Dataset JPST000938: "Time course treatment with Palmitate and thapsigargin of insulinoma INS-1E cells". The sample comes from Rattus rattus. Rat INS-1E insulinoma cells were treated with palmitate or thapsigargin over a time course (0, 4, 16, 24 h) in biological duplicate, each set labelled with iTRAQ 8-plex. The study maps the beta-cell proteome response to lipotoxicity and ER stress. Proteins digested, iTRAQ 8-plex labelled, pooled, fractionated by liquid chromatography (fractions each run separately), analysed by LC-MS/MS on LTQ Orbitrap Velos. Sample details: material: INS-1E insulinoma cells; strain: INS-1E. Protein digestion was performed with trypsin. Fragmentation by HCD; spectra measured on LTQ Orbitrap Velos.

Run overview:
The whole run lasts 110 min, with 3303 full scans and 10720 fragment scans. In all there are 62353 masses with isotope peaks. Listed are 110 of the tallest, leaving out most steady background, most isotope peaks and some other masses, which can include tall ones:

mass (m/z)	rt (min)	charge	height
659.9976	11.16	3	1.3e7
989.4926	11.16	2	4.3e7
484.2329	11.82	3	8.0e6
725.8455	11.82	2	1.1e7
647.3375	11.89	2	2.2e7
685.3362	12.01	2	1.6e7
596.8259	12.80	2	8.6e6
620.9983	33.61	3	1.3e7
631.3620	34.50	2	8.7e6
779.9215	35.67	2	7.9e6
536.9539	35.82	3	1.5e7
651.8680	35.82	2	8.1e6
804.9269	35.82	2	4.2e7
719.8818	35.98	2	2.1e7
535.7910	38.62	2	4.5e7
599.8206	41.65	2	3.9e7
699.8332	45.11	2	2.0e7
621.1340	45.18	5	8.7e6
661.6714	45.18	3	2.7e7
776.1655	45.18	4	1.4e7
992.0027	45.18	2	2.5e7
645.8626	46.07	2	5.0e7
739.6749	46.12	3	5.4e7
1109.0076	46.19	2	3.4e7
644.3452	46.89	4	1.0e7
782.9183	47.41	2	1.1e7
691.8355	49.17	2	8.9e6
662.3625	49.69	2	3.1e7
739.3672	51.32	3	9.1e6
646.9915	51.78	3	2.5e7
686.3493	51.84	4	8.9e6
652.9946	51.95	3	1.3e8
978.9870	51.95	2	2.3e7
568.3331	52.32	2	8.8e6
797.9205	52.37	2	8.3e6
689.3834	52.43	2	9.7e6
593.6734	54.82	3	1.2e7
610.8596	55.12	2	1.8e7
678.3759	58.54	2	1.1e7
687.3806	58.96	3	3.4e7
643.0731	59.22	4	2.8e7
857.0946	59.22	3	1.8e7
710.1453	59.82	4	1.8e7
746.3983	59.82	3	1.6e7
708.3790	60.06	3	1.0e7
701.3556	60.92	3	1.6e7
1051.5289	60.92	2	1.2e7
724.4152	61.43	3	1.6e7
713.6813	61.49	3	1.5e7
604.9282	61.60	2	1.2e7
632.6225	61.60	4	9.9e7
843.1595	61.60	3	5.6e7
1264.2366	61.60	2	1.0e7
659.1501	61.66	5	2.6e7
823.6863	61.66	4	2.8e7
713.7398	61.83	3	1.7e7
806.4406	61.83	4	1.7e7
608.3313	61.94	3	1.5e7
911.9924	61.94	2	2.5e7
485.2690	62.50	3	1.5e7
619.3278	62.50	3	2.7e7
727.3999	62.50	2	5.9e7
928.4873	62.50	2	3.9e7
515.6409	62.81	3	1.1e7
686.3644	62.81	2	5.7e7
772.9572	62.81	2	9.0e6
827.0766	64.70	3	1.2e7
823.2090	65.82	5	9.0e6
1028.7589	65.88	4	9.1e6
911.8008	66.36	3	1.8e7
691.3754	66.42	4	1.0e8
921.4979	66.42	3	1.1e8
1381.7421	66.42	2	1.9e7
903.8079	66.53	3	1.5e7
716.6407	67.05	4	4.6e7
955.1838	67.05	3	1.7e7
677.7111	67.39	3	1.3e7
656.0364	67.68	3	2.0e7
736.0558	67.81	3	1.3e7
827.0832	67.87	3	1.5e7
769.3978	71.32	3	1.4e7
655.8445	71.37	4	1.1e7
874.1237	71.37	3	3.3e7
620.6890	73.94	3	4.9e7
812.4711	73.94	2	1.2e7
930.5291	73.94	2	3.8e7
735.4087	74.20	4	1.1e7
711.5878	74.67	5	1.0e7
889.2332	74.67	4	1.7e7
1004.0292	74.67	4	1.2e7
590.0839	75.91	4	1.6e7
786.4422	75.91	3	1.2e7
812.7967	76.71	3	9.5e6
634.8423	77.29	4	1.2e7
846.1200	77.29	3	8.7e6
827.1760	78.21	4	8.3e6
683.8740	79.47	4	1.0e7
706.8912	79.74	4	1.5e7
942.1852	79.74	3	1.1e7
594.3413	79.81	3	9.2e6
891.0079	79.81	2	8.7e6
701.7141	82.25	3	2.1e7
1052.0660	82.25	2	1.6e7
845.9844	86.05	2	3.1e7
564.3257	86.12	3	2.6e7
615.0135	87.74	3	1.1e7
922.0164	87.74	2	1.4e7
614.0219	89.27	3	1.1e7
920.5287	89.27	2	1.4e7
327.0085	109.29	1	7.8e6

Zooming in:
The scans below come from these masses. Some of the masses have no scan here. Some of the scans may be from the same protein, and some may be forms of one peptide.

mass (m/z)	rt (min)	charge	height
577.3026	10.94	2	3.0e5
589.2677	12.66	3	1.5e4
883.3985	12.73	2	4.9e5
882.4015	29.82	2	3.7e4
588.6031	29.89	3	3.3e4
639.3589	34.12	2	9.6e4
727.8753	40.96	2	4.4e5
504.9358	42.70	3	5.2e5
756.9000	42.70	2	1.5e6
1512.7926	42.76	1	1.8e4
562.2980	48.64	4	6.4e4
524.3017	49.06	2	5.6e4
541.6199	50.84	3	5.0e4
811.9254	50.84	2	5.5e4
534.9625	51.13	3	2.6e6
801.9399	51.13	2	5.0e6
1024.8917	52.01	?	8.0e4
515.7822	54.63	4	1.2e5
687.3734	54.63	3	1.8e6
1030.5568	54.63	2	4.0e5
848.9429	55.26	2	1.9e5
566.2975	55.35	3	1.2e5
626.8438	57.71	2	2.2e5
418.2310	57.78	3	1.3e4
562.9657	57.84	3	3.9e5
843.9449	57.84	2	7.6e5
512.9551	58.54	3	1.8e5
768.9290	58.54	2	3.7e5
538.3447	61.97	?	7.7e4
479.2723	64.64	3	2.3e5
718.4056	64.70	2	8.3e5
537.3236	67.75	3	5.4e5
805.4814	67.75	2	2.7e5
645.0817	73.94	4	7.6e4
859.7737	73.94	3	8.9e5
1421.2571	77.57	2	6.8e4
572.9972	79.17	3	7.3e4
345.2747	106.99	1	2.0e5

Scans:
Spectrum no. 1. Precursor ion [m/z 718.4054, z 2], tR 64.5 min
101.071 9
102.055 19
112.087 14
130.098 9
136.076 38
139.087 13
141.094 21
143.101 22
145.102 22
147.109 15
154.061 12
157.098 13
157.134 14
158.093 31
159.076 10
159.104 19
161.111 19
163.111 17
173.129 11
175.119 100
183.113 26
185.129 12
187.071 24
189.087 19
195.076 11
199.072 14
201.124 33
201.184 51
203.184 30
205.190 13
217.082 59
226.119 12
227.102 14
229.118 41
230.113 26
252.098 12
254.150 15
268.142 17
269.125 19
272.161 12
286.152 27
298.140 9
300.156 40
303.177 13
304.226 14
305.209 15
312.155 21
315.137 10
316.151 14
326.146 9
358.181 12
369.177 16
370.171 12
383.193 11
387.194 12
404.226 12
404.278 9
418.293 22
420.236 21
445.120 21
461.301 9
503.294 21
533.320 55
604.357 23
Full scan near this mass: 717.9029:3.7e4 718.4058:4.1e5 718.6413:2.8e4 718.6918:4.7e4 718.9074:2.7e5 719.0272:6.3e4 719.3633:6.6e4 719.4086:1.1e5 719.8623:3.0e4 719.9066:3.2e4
Peptide matches: {"[+304.2054]-IDALSEVTQR": 0.99}
Annotated peaks:
- imm(Q), 101.07
- imm(E), 102.06
- imm(R-NH3), 112.09
- y1-NH3, 158.09
- y1, 175.12
- int ALS-H2O, 254.15
- int ALS, 272.16
- y2-NH3, 286.15
- int SEV-H2O, 298.14
- int DAL, 300.16
- y2, 303.18
- tag ion, 305.21
- int SEV, 316.15
- y3-NH3, 387.19
- y3, 404.23
- b1, 418.29
- y4, 503.29
- b2, 533.32
- b3, 604.36

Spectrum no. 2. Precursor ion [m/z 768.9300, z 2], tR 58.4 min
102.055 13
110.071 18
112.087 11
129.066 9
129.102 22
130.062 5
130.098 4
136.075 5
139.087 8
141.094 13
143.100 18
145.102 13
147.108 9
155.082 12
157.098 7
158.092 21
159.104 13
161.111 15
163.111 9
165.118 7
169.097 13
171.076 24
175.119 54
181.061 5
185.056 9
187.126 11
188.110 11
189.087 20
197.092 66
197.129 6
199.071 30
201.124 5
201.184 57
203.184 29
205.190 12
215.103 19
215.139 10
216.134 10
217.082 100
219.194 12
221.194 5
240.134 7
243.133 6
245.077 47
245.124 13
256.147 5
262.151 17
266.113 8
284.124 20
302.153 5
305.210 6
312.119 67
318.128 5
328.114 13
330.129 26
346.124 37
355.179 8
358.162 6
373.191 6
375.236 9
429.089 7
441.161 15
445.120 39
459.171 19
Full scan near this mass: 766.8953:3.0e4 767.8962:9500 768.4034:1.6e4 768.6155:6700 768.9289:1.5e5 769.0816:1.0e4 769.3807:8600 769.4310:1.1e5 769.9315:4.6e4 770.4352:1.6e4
Peptide matches: {"[+42.0106]-ATDELASK[+304.2054]LSR": 0.99}
Annotated peaks:
- imm(E), 102.06
- imm(R-NH3), 112.09
- y1-NH3, 158.09
- y1, 175.12
- b2-H2O, 197.09
- b2, 215.10
- y2-NH3, 245.12
- y2, 262.15
- tag ion, 305.21
- b3-H2O, 312.12
- int TDE-H2O, 328.11
- b3, 330.13
- int TDE, 346.12
- int DEL, 358.16
- y3, 375.24
- b4-H2O, 441.16
- b4, 459.17

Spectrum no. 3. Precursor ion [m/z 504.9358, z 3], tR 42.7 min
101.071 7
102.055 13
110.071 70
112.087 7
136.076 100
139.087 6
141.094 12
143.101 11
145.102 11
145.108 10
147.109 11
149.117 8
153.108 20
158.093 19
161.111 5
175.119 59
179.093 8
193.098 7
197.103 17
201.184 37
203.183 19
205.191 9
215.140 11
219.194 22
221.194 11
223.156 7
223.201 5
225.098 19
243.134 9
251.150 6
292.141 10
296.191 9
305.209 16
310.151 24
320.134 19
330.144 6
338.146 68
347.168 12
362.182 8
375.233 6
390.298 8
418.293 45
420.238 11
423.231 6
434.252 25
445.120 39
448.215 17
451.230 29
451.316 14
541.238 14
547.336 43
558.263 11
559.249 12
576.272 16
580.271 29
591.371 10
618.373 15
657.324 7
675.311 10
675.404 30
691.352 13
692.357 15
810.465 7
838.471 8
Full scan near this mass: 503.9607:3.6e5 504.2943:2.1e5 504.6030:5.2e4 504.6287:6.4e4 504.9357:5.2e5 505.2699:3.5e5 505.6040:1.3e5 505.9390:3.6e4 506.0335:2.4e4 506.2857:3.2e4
Peptide matches: {"[+304.2054]-IEAGYVQTGDR": 0.99}
Annotated peaks:
- imm(Q), 101.07
- imm(E), 102.06
- imm(R-NH3), 112.09
- imm(Y), 136.08
- y1-NH3, 158.09
- y1, 175.12
- tag ion, 305.21
- y3-NH3, 330.14
- y3, 347.17
- a1, 390.30
- b1, 418.29
- y4, 448.22
- b2, 547.34
- y5-H2O, 558.26
- y5-NH3, 559.25
- y5, 576.27
- b3, 618.37
- y6-H2O, 657.32
- b4, 675.40
- a5, 810.47
- b5, 838.47

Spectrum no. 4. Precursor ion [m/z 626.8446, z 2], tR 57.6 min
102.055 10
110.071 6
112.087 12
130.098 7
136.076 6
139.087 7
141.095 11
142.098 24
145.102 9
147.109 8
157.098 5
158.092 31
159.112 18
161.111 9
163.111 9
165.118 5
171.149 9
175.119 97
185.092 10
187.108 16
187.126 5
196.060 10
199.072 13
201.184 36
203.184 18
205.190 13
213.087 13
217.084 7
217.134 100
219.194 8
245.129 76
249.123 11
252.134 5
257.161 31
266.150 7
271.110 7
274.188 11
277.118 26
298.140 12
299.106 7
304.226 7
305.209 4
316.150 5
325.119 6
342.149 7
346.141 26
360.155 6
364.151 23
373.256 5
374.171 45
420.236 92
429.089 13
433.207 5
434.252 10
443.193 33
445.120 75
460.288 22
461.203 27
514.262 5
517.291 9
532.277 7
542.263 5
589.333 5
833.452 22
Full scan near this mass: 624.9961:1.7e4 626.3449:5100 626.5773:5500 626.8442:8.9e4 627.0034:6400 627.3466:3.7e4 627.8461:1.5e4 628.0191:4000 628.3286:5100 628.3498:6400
Peptide matches: {"[+304.2054]-DPFESVVR": 0.99}
Annotated peaks:
- imm(E), 102.06
- imm(R-NH3), 112.09
- y1-NH3, 158.09
- y1, 175.12
- y2-NH3, 257.16
- y2, 274.19
- int ESV-H2O, 298.14
- tag ion, 305.21
- int ESV, 316.15
- int FES-H2O, 346.14
- int FES, 364.15
- y3, 373.26
- int PFE, 374.17
- b1, 420.24
- y4, 460.29
- int PFES, 461.20
- b2, 517.29
- y5, 589.33
- y7, 833.45

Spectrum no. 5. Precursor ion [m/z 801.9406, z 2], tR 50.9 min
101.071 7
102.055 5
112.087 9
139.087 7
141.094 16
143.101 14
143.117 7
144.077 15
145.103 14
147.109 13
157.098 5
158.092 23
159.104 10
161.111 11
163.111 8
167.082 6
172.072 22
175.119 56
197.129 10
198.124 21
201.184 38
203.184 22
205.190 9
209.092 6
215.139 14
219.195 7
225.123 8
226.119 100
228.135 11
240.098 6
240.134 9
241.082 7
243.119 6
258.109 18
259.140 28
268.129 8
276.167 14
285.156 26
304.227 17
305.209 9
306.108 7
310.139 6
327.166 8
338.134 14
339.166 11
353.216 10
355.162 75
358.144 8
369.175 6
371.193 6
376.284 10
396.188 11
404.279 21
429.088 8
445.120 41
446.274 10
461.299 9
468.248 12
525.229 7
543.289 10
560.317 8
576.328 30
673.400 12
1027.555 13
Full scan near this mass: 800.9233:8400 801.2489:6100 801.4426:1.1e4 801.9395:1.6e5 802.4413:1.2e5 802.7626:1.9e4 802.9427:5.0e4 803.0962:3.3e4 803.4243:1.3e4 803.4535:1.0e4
Peptide matches: {"[+304.2054]-VGDPQELNGITR": 0.99}
Annotated peaks:
- imm(Q), 101.07
- imm(E), 102.06
- imm(R-NH3), 112.09
- y1-NH3, 158.09
- y1, 175.12
- y2-NH3, 259.14
- y2, 276.17
- int LNG, 285.16
- tag ion, 305.21
- int PQE, 355.16
- int QEL, 371.19
- a1, 376.28
- b1, 404.28
- y4, 446.27
- b2, 461.30
- int PQEL, 468.25
- y5-NH3, 543.29
- y5, 560.32
- b3, 576.33
- y9, 1027.56

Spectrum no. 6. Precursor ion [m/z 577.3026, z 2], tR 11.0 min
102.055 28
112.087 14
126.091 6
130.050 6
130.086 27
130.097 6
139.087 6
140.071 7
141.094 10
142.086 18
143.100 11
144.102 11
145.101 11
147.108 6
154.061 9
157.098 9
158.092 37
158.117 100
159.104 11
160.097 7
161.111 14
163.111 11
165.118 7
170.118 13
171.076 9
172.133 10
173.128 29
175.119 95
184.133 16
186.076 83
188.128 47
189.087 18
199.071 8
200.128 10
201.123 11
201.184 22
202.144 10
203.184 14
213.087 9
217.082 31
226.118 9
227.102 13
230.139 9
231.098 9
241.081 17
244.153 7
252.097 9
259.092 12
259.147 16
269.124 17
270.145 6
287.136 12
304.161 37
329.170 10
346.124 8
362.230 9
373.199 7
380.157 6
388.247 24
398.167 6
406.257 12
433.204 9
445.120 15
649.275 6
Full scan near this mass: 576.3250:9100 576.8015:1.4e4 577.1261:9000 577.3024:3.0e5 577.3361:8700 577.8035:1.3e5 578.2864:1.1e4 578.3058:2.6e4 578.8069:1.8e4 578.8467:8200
Peptide matches: {"[+304.2054]-TVSEEER": 0.99}
Annotated peaks:
- imm(E), 102.06
- imm(R-NH3), 112.09
- y1-NH3, 158.09
- y1, 175.12
- y2-NH3, 287.14
- y2, 304.16
- b1, 406.26
- y3, 433.20
- y5, 649.28

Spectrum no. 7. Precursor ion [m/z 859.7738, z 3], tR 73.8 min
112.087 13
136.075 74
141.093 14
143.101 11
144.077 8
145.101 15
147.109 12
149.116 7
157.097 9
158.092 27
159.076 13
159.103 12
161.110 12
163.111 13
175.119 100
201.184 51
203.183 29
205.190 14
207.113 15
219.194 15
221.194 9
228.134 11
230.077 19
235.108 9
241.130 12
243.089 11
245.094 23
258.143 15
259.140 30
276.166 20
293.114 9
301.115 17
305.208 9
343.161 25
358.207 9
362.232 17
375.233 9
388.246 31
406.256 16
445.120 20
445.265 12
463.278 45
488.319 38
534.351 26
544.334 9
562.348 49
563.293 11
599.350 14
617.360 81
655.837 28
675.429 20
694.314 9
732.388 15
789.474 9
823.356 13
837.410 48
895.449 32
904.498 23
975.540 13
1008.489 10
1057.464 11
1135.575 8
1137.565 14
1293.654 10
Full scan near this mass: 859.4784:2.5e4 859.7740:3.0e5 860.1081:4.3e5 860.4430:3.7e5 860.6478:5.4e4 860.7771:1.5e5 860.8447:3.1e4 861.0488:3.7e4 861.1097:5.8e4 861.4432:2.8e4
Peptide matches: {"[+304.2054]-TGVLNDAYESATRYDELVTR": 0.99}
Annotated peaks:
- imm(R-NH3), 112.09
- imm(Y), 136.08
- int GV, 157.10
- y1-NH3, 158.09
- int SA, 159.08
- y1, 175.12
- int AY-CO, 207.11
- int LN, 228.13
- int ND, 230.08
- int AY, 235.11
- y2-NH3, 259.14
- y2, 276.17
- int YE, 293.11
- int NDA, 301.12
- tag ion, 305.21
- int LND, 343.16
- y3-NH3, 358.21
- y3, 375.23
- b1, 406.26
- b2-H2O, 445.27
- b2, 463.28
- y4, 488.32
- a3, 534.35
- b3-H2O, 544.33
- b3, 562.35
- y5-H2O, 599.35
- y5, 617.36
- y11++, 655.84
- b4, 675.43
- y6, 732.39
- b5, 789.47
- y14++, 837.41
- y7, 895.45
- b6, 904.50
- b7, 975.54
- y17++, 1008.49
- y9-NH3, 1135.58
- y11-NH3, 1293.65

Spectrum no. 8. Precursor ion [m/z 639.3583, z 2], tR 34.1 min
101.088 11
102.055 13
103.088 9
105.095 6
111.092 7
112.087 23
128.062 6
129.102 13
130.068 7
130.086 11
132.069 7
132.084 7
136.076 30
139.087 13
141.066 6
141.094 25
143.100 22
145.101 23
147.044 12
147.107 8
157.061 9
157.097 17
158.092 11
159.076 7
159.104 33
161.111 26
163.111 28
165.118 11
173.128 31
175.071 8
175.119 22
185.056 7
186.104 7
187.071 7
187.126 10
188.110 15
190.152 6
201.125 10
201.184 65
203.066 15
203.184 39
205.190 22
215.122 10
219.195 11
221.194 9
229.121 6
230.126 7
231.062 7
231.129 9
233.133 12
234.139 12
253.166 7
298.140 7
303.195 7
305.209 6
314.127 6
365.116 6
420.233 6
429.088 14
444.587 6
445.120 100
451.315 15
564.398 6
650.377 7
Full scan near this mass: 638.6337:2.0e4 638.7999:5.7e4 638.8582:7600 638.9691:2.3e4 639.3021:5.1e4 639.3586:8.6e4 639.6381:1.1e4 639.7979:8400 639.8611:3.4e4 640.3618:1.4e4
Peptide matches: unknown

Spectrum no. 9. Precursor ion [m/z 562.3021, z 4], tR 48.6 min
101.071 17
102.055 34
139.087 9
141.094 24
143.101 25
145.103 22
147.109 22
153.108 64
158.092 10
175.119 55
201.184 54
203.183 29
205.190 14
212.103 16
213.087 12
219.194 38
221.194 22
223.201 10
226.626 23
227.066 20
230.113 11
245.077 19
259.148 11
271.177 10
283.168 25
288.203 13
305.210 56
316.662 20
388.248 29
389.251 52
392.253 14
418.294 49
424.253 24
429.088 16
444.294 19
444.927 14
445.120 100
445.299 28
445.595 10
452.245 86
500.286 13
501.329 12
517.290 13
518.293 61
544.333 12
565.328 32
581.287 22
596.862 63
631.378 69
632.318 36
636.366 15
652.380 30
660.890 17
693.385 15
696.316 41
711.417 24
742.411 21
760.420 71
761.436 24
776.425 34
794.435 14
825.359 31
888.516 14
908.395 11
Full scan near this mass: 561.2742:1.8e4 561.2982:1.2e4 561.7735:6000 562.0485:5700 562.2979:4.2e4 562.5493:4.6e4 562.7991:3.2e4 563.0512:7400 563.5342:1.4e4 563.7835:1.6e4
Peptide matches: {"[+304.2054]-M[+15.9949]EDETQK[+304.2054]ELETLR": 0.99}
Annotated peaks:
- imm(Q), 101.07
- imm(E), 102.06
- y1-NH3, 158.09
- y1, 175.12
- y2-NH3, 271.18
- y2, 288.20
- tag ion, 305.21
- y3, 389.25
- a1, 424.25
- b1, 452.25
- y4-H2O, 500.29
- b2-CH4SO, 517.29
- y4, 518.29
- b2, 581.29
- y7++, 596.86
- y5, 631.38
- b3-CH4SO, 632.32
- y8-NH3++, 652.38
- y8++, 660.89
- b3, 696.32
- y9++, 711.42
- y6-H2O, 742.41
- y6, 760.42
- y6 M+1, 761.44
- b4, 825.36
- b5-H2O, 908.40

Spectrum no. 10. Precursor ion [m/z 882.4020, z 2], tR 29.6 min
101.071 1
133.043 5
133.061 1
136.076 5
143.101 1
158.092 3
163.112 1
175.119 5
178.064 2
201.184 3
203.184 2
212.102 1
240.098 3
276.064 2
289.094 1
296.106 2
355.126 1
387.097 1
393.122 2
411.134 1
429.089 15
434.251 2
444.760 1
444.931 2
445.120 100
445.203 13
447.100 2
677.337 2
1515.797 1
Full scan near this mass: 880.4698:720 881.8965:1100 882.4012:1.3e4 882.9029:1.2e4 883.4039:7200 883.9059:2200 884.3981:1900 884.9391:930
Peptide matches: {"[+304.2054]-EQDC[+57.0215]YSLC[+57.0215]QTR": 0.90}
Annotated peaks:
- imm(Q), 101.07
- imm(C(cam)), 133.04
- imm(Y), 136.08
- y1-NH3, 158.09
- y1, 175.12
- b1, 434.25
- b3, 677.34

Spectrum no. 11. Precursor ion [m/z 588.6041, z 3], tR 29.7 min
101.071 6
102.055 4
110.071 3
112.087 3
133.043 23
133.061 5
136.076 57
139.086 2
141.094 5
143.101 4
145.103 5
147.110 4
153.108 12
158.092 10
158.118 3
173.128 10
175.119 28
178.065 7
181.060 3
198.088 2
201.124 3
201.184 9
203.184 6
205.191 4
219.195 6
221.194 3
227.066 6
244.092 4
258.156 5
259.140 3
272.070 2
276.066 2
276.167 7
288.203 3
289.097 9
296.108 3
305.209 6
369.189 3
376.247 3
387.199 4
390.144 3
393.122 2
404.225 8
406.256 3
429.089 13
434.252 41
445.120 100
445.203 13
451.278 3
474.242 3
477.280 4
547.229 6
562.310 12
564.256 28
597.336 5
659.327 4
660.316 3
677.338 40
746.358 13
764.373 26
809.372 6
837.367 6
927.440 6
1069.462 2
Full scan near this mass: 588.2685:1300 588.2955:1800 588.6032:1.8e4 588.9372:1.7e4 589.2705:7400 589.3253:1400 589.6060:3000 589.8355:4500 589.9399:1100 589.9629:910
The same neutral mass as scan 10, at another charge and at about the same time. Recurring here: scan 10's b1, b3 and y1.
Peptide matches: {"[+304.2054]-EQDC[+57.0215]YSLC[+57.0215]QTR": 0.99}
Annotated peaks:
- imm(Q), 101.07
- imm(E), 102.06
- imm(R-NH3), 112.09
- imm(C(cam)), 133.04
- imm(Y), 136.08
- y1-NH3, 158.09
- int SL-CO, 173.13
- y1, 175.12
- int SL, 201.12
- int QD, 244.09
- y2-H2O, 258.16
- y2-NH3, 259.14
- int DC[+57.0215], 276.07
- y2, 276.17
- int C[+57.0215]Q, 289.10
- tag ion, 305.21
- y3-NH3, 387.20
- int C[+57.0215]QT, 390.14
- y3, 404.23
- a1, 406.26
- b1, 434.25
- y4-NH3, 547.23
- b2, 562.31
- y4, 564.26
- b3-H2O, 659.33
- b3-NH3, 660.32
- b3, 677.34
- y6-H2O, 746.36
- y6, 764.37
- a4, 809.37
- b4, 837.37
- y7, 927.44
- b6-H2O, 1069.46

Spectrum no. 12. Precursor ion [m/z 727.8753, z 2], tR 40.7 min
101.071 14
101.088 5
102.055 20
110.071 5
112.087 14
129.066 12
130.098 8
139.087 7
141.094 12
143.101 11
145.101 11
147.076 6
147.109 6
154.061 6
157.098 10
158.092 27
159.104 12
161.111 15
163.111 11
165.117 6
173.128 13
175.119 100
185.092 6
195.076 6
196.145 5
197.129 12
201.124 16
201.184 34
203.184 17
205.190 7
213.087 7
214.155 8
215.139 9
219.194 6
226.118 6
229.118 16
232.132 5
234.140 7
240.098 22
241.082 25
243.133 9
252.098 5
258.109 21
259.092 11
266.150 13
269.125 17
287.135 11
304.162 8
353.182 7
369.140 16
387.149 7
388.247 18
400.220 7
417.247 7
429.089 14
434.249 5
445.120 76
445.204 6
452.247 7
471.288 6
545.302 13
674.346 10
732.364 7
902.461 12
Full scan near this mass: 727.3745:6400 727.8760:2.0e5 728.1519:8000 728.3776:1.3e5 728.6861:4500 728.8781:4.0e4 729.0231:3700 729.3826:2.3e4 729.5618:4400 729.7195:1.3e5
Peptide matches: {"[+304.2054]-M[+15.9949]TVEEQLER": 0.99}
Annotated peaks:
- imm(Q), 101.07
- imm(E), 102.06
- imm(R-NH3), 112.09
- y1-NH3, 158.09
- y1, 175.12
- y2-NH3, 287.14
- y2, 304.16
- int EEQ-H2O, 369.14
- int EEQ, 387.15
- y3-NH3, 400.22
- y3, 417.25
- b1, 452.25
- y4, 545.30
- y5, 674.35
- y7, 902.46

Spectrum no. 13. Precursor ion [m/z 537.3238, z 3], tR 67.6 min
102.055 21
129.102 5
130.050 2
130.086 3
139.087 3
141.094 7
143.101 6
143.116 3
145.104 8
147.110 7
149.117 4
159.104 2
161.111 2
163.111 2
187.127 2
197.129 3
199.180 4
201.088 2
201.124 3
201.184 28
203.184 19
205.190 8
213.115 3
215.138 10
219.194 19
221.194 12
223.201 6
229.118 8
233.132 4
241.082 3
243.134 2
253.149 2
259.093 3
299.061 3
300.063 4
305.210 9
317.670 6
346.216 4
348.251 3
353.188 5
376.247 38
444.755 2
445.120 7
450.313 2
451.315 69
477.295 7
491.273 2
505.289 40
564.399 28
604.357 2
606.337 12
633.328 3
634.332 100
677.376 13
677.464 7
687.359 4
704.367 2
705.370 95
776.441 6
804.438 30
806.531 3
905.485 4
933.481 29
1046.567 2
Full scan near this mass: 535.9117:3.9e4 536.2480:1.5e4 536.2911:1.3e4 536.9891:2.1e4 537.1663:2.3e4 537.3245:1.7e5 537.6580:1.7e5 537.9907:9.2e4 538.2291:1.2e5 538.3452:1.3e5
Peptide matches: {"[+304.2054]-AEEAVELLK[+304.2054]": 0.99}
Annotated peaks:
- imm(E), 102.06
- int EA, 201.09
- int VE-CO, 201.12
- int EL-CO, 215.14
- int VE, 229.12
- int EE-H2O, 241.08
- int EL, 243.13
- int EE, 259.09
- tag ion, 305.21
- a1, 348.25
- b1, 376.25
- y1, 451.32
- a2, 477.30
- b2, 505.29
- y2, 564.40
- a3, 606.34
- b3, 634.33
- a4, 677.38
- b4-H2O, 687.36
- b4, 705.37
- a5, 776.44
- b5, 804.44
- y4, 806.53
- a6, 905.49
- b6, 933.48
- b7, 1046.57

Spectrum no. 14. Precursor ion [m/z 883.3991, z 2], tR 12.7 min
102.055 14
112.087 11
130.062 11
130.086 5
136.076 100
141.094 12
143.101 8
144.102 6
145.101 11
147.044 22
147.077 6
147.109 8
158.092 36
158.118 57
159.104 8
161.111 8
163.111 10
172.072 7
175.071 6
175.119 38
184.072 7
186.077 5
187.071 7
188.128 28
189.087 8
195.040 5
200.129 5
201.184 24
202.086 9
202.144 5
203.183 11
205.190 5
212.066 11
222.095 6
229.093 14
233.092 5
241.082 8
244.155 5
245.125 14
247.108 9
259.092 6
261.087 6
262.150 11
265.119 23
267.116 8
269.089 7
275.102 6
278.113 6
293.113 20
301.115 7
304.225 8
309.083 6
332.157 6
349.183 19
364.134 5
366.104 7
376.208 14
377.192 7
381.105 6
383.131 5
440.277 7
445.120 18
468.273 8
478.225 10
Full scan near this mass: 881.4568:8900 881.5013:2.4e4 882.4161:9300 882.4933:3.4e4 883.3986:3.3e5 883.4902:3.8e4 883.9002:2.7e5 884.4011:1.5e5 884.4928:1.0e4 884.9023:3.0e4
Peptide matches: {"[+304.2054]-YNNNGEYEESSR": 0.90}
Annotated peaks:
- imm(E), 102.06
- imm(R-NH3), 112.09
- imm(Y), 136.08
- y1-NH3, 158.09
- y1, 175.12
- y2-NH3, 245.13
- y2, 262.15
- int NGE, 301.12
- y3-NH3, 332.16
- y3, 349.18
- a1, 440.28
- b1, 468.27
- y4, 478.23

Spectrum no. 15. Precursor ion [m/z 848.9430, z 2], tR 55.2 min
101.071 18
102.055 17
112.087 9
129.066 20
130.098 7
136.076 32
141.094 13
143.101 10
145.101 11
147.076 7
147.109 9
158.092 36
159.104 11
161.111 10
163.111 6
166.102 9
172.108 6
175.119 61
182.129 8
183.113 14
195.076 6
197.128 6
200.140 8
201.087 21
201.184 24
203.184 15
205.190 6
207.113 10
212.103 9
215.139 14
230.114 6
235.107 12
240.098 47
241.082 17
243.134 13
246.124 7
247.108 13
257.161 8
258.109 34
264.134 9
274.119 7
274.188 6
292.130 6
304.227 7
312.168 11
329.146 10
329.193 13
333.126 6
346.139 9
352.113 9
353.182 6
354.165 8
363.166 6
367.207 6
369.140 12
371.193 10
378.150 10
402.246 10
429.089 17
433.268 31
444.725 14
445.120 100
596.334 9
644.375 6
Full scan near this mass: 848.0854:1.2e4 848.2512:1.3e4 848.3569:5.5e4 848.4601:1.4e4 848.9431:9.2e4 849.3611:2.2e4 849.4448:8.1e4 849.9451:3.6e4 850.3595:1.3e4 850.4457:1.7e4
Peptide matches: {"[+304.2054]-QYAEQELEQVR": 0.99}
Annotated peaks:
- imm(Q), 101.07
- imm(E), 102.06
- imm(R-NH3), 112.09
- imm(Y), 136.08
- y1-NH3, 158.09
- y1, 175.12
- y2-NH3, 257.16
- y2, 274.19
- int AEQ, 329.15
- int QEL-H2O, 353.18
- int QEL, 371.19
- y3, 402.25
- b1, 433.27
- b2, 596.33
- y5, 644.38

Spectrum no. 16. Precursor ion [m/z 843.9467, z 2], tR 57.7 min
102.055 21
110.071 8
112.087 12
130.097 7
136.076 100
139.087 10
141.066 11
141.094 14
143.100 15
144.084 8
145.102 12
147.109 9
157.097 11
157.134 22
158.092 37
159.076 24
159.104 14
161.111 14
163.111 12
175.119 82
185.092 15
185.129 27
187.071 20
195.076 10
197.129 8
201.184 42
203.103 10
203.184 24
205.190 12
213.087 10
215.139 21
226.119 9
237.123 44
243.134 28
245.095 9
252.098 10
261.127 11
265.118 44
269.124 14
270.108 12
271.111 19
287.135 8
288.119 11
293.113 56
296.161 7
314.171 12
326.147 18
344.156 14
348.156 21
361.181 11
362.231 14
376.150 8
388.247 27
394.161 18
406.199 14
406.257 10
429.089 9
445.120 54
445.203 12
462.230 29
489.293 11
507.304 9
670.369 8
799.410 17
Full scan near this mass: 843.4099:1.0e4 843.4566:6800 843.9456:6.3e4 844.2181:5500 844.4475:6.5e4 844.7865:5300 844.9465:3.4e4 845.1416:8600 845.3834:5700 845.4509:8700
Peptide matches: {"[+304.2054]-TTYELALETGER": 0.99}
Annotated peaks:
- imm(E), 102.06
- imm(R-NH3), 112.09
- imm(Y), 136.08
- y1-NH3, 158.09
- y1, 175.12
- int ETG-H2O, 270.11
- y2-NH3, 287.14
- int ETG, 288.12
- int ELA-H2O, 296.16
- int ELA, 314.17
- y3-NH3, 344.16
- y3, 361.18
- int TYE-H2O, 376.15
- int TYE, 394.16
- int YEL, 406.20
- b1, 406.26
- y4-NH3, 445.20
- y4, 462.23
- b2-H2O, 489.29
- b2, 507.30
- b3, 670.37
- b4, 799.41

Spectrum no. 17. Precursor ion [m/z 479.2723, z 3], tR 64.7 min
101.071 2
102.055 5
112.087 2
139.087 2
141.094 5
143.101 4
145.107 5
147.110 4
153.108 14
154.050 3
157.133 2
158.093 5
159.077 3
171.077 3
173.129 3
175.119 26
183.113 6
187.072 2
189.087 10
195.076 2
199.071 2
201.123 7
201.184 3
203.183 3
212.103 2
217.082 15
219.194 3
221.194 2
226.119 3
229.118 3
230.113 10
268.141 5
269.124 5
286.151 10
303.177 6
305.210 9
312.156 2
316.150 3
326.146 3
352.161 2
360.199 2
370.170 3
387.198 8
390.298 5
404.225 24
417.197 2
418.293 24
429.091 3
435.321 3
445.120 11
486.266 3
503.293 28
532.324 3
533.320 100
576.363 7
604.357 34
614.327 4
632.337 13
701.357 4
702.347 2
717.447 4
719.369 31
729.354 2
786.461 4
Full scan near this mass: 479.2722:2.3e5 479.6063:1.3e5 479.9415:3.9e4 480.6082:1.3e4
Same neutral mass as scan 1, in a different charge state and at about the same time. The peaks in common include that scan's b1, b2, b3, y1, y2, y3 and y4.
Peptide matches: {"[+304.2054]-IDALSEVTQR": 0.99}
Annotated peaks:
- imm(Q), 101.07
- imm(E), 102.06
- imm(R-NH3), 112.09
- y1-NH3, 158.09
- int DA-CO, 159.08
- int LS-CO, 173.13
- y1, 175.12
- int LS-H2O, 183.11
- int DA, 187.07
- int SE-CO, 189.09
- int SE-H2O, 199.07
- int LS, 201.12
- int TQ-H2O, 212.10
- int SE, 217.08
- int EV, 229.12
- int TQ, 230.11
- y2-NH3, 286.15
- y2, 303.18
- tag ion, 305.21
- int SEV, 316.15
- y3-NH3, 387.20
- a1, 390.30
- y3, 404.23
- int SEVT, 417.20
- b1, 418.29
- y4-NH3, 486.27
- y4, 503.29
- b2, 533.32
- a3, 576.36
- b3, 604.36
- y5-H2O, 614.33
- y5, 632.34
- y6-H2O, 701.36
- y6-NH3, 702.35
- b4, 717.45
- y6, 719.37
- b5-H2O, 786.46

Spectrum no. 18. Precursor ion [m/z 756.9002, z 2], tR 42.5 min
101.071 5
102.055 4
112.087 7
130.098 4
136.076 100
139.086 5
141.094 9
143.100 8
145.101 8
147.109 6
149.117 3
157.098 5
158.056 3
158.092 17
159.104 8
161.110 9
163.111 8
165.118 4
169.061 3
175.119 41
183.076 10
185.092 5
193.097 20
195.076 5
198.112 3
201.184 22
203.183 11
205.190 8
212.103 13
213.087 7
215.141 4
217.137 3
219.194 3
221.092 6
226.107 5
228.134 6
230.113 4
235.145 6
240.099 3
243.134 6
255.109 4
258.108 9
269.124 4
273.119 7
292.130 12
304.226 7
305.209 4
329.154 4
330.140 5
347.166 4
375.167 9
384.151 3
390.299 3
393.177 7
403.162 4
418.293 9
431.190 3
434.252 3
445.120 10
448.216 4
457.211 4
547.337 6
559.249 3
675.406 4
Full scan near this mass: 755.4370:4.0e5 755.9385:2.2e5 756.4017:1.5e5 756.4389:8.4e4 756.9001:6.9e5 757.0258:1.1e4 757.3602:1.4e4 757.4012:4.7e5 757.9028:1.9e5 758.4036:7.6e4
Same neutral mass as scan 3, at another charge and at about the same time. Shared peaks include that scan's b1, b2, b4, y1, y3 and y4.
Peptide matches: {"[+304.2054]-IEAGYVQTGDR": 0.99}
Annotated peaks:
- imm(Q), 101.07
- imm(E), 102.06
- imm(R-NH3), 112.09
- imm(Y), 136.08
- y1-NH3, 158.09
- y1, 175.12
- int EAG-H2O, 240.10
- int EAG, 258.11
- y2-NH3, 273.12
- int AGY, 292.13
- tag ion, 305.21
- y3-H2O, 329.15
- y3-NH3, 330.14
- y3, 347.17
- a1, 390.30
- b1, 418.29
- y4-NH3, 431.19
- y4, 448.22
- b2, 547.34
- y5-NH3, 559.25
- b4, 675.41

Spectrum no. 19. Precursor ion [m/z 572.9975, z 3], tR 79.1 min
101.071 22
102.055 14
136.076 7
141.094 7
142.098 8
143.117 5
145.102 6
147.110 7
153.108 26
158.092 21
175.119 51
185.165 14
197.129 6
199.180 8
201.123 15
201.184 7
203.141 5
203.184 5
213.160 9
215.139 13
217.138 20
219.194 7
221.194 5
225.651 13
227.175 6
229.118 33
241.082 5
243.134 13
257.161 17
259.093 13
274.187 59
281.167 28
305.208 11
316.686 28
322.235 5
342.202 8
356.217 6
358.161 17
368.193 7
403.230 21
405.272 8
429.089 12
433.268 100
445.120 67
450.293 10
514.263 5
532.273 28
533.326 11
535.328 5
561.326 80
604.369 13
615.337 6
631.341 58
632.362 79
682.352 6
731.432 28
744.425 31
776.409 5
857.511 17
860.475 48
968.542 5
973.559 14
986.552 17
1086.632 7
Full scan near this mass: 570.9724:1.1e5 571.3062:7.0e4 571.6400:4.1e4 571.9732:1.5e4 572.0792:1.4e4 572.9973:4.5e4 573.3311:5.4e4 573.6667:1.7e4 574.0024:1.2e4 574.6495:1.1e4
Peptide matches: {"[+304.2054]-QQAVELLVEEVR": 0.99}
Annotated peaks:
- imm(Q), 101.07
- imm(E), 102.06
- y1-NH3, 158.09
- y1, 175.12
- int LV-CO, 185.17
- int LL-CO, 199.18
- int VE-CO, 201.12
- int LV, 213.16
- int EL-CO, 215.14
- int LL, 227.18
- int VE, 229.12
- int EE-H2O, 241.08
- int EL, 243.13
- y2-NH3, 257.16
- int EE, 259.09
- y2, 274.19
- tag ion, 305.21
- int VEL, 342.20
- int ELL, 356.22
- int VEE, 358.16
- y3, 403.23
- a1, 405.27
- b1, 433.27
- y4-H2O, 514.26
- y4, 532.27
- a2, 533.33
- b2, 561.33
- a3, 604.37
- b3-NH3, 615.34
- y5, 631.34
- b3, 632.36
- b4, 731.43
- y6, 744.43
- y7, 857.51
- b5, 860.48
- y8-H2O, 968.54
- b6, 973.56
- y8, 986.55
- b7, 1086.63

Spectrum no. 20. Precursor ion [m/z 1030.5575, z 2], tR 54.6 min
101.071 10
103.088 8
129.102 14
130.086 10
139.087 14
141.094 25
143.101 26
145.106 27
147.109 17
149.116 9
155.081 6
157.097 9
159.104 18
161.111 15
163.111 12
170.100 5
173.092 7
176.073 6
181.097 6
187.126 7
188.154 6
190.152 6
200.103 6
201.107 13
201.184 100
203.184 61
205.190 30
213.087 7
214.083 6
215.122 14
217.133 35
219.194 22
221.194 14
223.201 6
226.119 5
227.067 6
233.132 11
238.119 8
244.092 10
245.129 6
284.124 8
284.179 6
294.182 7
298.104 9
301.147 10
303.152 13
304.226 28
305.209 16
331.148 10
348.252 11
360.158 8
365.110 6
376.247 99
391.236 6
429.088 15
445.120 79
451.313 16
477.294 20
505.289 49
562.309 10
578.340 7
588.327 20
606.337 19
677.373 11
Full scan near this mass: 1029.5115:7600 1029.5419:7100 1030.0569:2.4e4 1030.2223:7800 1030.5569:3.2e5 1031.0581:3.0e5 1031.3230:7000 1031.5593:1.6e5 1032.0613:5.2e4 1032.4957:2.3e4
Peptide matches: {"[+304.2054]-AETAQDSSGLTPFK[+304.2054]": 0.90}
Annotated peaks:
- imm(Q), 101.07
- int TAQ, 301.15
- tag ion, 305.21
- a1, 348.25
- b1, 376.25
- y1, 451.31
- a2, 477.29
- b2, 505.29
- y8-NH3++, 562.31
- a3, 578.34
- b3-H2O, 588.33
- b3, 606.34
- b4, 677.37

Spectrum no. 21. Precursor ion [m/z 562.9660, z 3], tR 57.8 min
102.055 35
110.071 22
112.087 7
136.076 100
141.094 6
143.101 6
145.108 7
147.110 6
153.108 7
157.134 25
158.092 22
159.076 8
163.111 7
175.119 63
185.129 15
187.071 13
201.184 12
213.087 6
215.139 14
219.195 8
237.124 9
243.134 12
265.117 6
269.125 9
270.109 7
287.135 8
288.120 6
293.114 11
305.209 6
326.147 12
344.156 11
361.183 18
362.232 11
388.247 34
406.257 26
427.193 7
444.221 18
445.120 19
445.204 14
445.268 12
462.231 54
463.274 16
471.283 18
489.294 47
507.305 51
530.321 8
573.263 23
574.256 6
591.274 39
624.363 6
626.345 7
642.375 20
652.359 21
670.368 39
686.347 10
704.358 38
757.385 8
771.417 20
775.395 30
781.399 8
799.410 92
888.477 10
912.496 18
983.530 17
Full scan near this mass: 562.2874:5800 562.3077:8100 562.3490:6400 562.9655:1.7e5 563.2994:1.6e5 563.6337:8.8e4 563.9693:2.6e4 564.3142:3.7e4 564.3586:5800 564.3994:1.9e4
The same neutral mass as scan 16, at another charge and at about the same time. Shared peaks include that scan's b1, b2, b3, b4, y1, y3 and y4.
Peptide matches: {"[+304.2054]-TTYELALETGER": 0.99}
Annotated peaks:
- imm(E), 102.06
- imm(R-NH3), 112.09
- imm(Y), 136.08
- int LA-CO, 157.13
- y1-NH3, 158.09
- int TG, 159.08
- y1, 175.12
- int LA, 185.13
- int GE, 187.07
- int EL-CO, 215.14
- int TY-CO, 237.12
- int EL, 243.13
- int TY, 265.12
- int ETG-H2O, 270.11
- y2-NH3, 287.14
- int ETG, 288.12
- int YE, 293.11
- tag ion, 305.21
- y3-NH3, 344.16
- y3, 361.18
- b1, 406.26
- y4-H2O, 444.22
- y4-NH3, 445.20
- y4, 462.23
- b2-H2O, 489.29
- b2, 507.31
- y5-H2O, 573.26
- y5-NH3, 574.26
- y5, 591.27
- a3, 642.38
- b3-H2O, 652.36
- b3, 670.37
- y6-H2O, 686.35
- y6, 704.36
- y7-H2O, 757.39
- a4, 771.42
- y7, 775.40
- b4-H2O, 781.40
- b4, 799.41
- y8, 888.48
- b5, 912.50
- b6, 983.53

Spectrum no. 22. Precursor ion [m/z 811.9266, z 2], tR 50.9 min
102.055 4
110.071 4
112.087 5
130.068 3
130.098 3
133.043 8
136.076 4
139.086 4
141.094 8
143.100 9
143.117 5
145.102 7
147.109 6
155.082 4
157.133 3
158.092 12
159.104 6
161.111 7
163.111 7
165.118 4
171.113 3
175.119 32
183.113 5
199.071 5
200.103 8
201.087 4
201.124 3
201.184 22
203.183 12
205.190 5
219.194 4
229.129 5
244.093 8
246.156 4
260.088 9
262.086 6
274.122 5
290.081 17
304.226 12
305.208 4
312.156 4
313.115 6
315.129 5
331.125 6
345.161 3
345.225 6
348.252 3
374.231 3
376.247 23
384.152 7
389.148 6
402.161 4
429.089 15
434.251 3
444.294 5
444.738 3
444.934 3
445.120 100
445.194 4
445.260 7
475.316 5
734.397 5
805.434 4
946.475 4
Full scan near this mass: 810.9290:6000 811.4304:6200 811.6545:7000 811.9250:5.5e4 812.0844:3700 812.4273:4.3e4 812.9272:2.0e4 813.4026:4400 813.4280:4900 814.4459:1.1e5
Peptide matches: {"[+304.2054]-AVSDGAALC[+57.0215]EVAR": 0.99}
Annotated peaks:
- imm(E), 102.06
- imm(R-NH3), 112.09
- imm(C(cam)), 133.04
- y1-NH3, 158.09
- y1, 175.12
- y2-NH3, 229.13
- y2, 246.16
- tag ion, 305.21
- y3, 345.23
- a1, 348.25
- b1, 376.25
- b2, 475.32
- b5, 734.40
- b6, 805.43
- y9, 946.48

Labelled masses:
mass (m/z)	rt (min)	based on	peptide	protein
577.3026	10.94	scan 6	[+304.2054]-TVSEEER	Mylk
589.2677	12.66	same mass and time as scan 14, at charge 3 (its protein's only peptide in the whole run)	[+304.2054]-YNNNGEYEESSR	Prex1 (rests on one peptide)
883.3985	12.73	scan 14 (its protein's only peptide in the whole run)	[+304.2054]-YNNNGEYEESSR	Prex1 (rests on one peptide)
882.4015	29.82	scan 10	[+304.2054]-EQDC[+57.0215]YSLC[+57.0215]QTR	Syne2
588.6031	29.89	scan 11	[+304.2054]-EQDC[+57.0215]YSLC[+57.0215]QTR	Syne2
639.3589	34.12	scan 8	unknown	-
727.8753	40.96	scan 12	[+304.2054]-M[+15.9949]TVEEQLER	Plekha5
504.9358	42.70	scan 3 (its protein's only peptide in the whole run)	[+304.2054]-IEAGYVQTGDR	Hbs1l (rests on one peptide)
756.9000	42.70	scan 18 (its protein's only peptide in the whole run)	[+304.2054]-IEAGYVQTGDR	Hbs1l (rests on one peptide)
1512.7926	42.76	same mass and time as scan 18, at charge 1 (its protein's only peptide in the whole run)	[+304.2054]-IEAGYVQTGDR	Hbs1l (rests on one peptide)
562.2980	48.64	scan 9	[+304.2054]-M[+15.9949]EDETQK[+304.2054]ELETLR	Pitpnb (or a close relative)
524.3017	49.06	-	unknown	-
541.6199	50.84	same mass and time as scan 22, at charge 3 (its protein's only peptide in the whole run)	[+304.2054]-AVSDGAALC[+57.0215]EVAR	Zfp106 (rests on one peptide)
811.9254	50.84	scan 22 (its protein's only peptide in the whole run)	[+304.2054]-AVSDGAALC[+57.0215]EVAR	Zfp106 (rests on one peptide)
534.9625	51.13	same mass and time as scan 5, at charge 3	[+304.2054]-VGDPQELNGITR	Fasn
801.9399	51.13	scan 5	[+304.2054]-VGDPQELNGITR	Fasn
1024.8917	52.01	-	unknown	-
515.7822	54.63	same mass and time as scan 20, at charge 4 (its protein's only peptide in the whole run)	[+304.2054]-AETAQDSSGLTPFK[+304.2054]	Washc2 (rests on one peptide)
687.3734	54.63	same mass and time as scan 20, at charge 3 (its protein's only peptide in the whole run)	[+304.2054]-AETAQDSSGLTPFK[+304.2054]	Washc2 (rests on one peptide)
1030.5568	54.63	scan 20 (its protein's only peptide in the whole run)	[+304.2054]-AETAQDSSGLTPFK[+304.2054]	Washc2 (rests on one peptide)
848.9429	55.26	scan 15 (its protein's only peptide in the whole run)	[+304.2054]-QYAEQELEQVR	Stim2 (rests on one peptide)
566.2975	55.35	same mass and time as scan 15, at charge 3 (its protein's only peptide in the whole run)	[+304.2054]-QYAEQELEQVR	Stim2 (rests on one peptide)
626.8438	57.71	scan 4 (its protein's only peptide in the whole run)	[+304.2054]-DPFESVVR	Dhx32 (rests on one peptide)
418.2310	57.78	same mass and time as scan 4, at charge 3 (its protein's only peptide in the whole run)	[+304.2054]-DPFESVVR	Dhx32 (rests on one peptide)
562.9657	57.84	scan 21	[+304.2054]-TTYELALETGER	Syne2
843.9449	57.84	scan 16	[+304.2054]-TTYELALETGER	Syne2
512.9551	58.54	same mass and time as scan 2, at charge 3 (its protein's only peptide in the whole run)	[+42.0106]-ATDELASK[+304.2054]LSR	Efhd2 (rests on one peptide)
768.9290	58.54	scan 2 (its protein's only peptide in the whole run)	[+42.0106]-ATDELASK[+304.2054]LSR	Efhd2 (rests on one peptide)
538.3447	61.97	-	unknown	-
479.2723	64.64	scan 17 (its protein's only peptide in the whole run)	[+304.2054]-IDALSEVTQR	Kbtbd2 (rests on one peptide)
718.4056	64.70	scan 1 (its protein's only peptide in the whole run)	[+304.2054]-IDALSEVTQR	Kbtbd2 (rests on one peptide)
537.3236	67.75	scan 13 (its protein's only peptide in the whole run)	[+304.2054]-AEEAVELLK[+304.2054]	Adat2 (rests on one peptide)
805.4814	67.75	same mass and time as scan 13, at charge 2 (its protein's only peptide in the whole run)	[+304.2054]-AEEAVELLK[+304.2054]	Adat2 (rests on one peptide)
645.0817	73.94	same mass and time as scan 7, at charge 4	[+304.2054]-TGVLNDAYESATRYDELVTR	Syne2
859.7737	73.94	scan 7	[+304.2054]-TGVLNDAYESATRYDELVTR	Syne2
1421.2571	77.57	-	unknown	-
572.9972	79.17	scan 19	[+304.2054]-QQAVELLVEEVR	Syne2
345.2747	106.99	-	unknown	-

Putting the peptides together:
- Scans 7, 10, 11, 16, 19 and 21: 4 peptides of Nesprin-2 (Syne2, A0A8I5ZNW6, Rattus norvegicus). These scans cover residues 2782-2793, 3252-3271, 5726-5736 and 5754-5765 of its 6900 residues.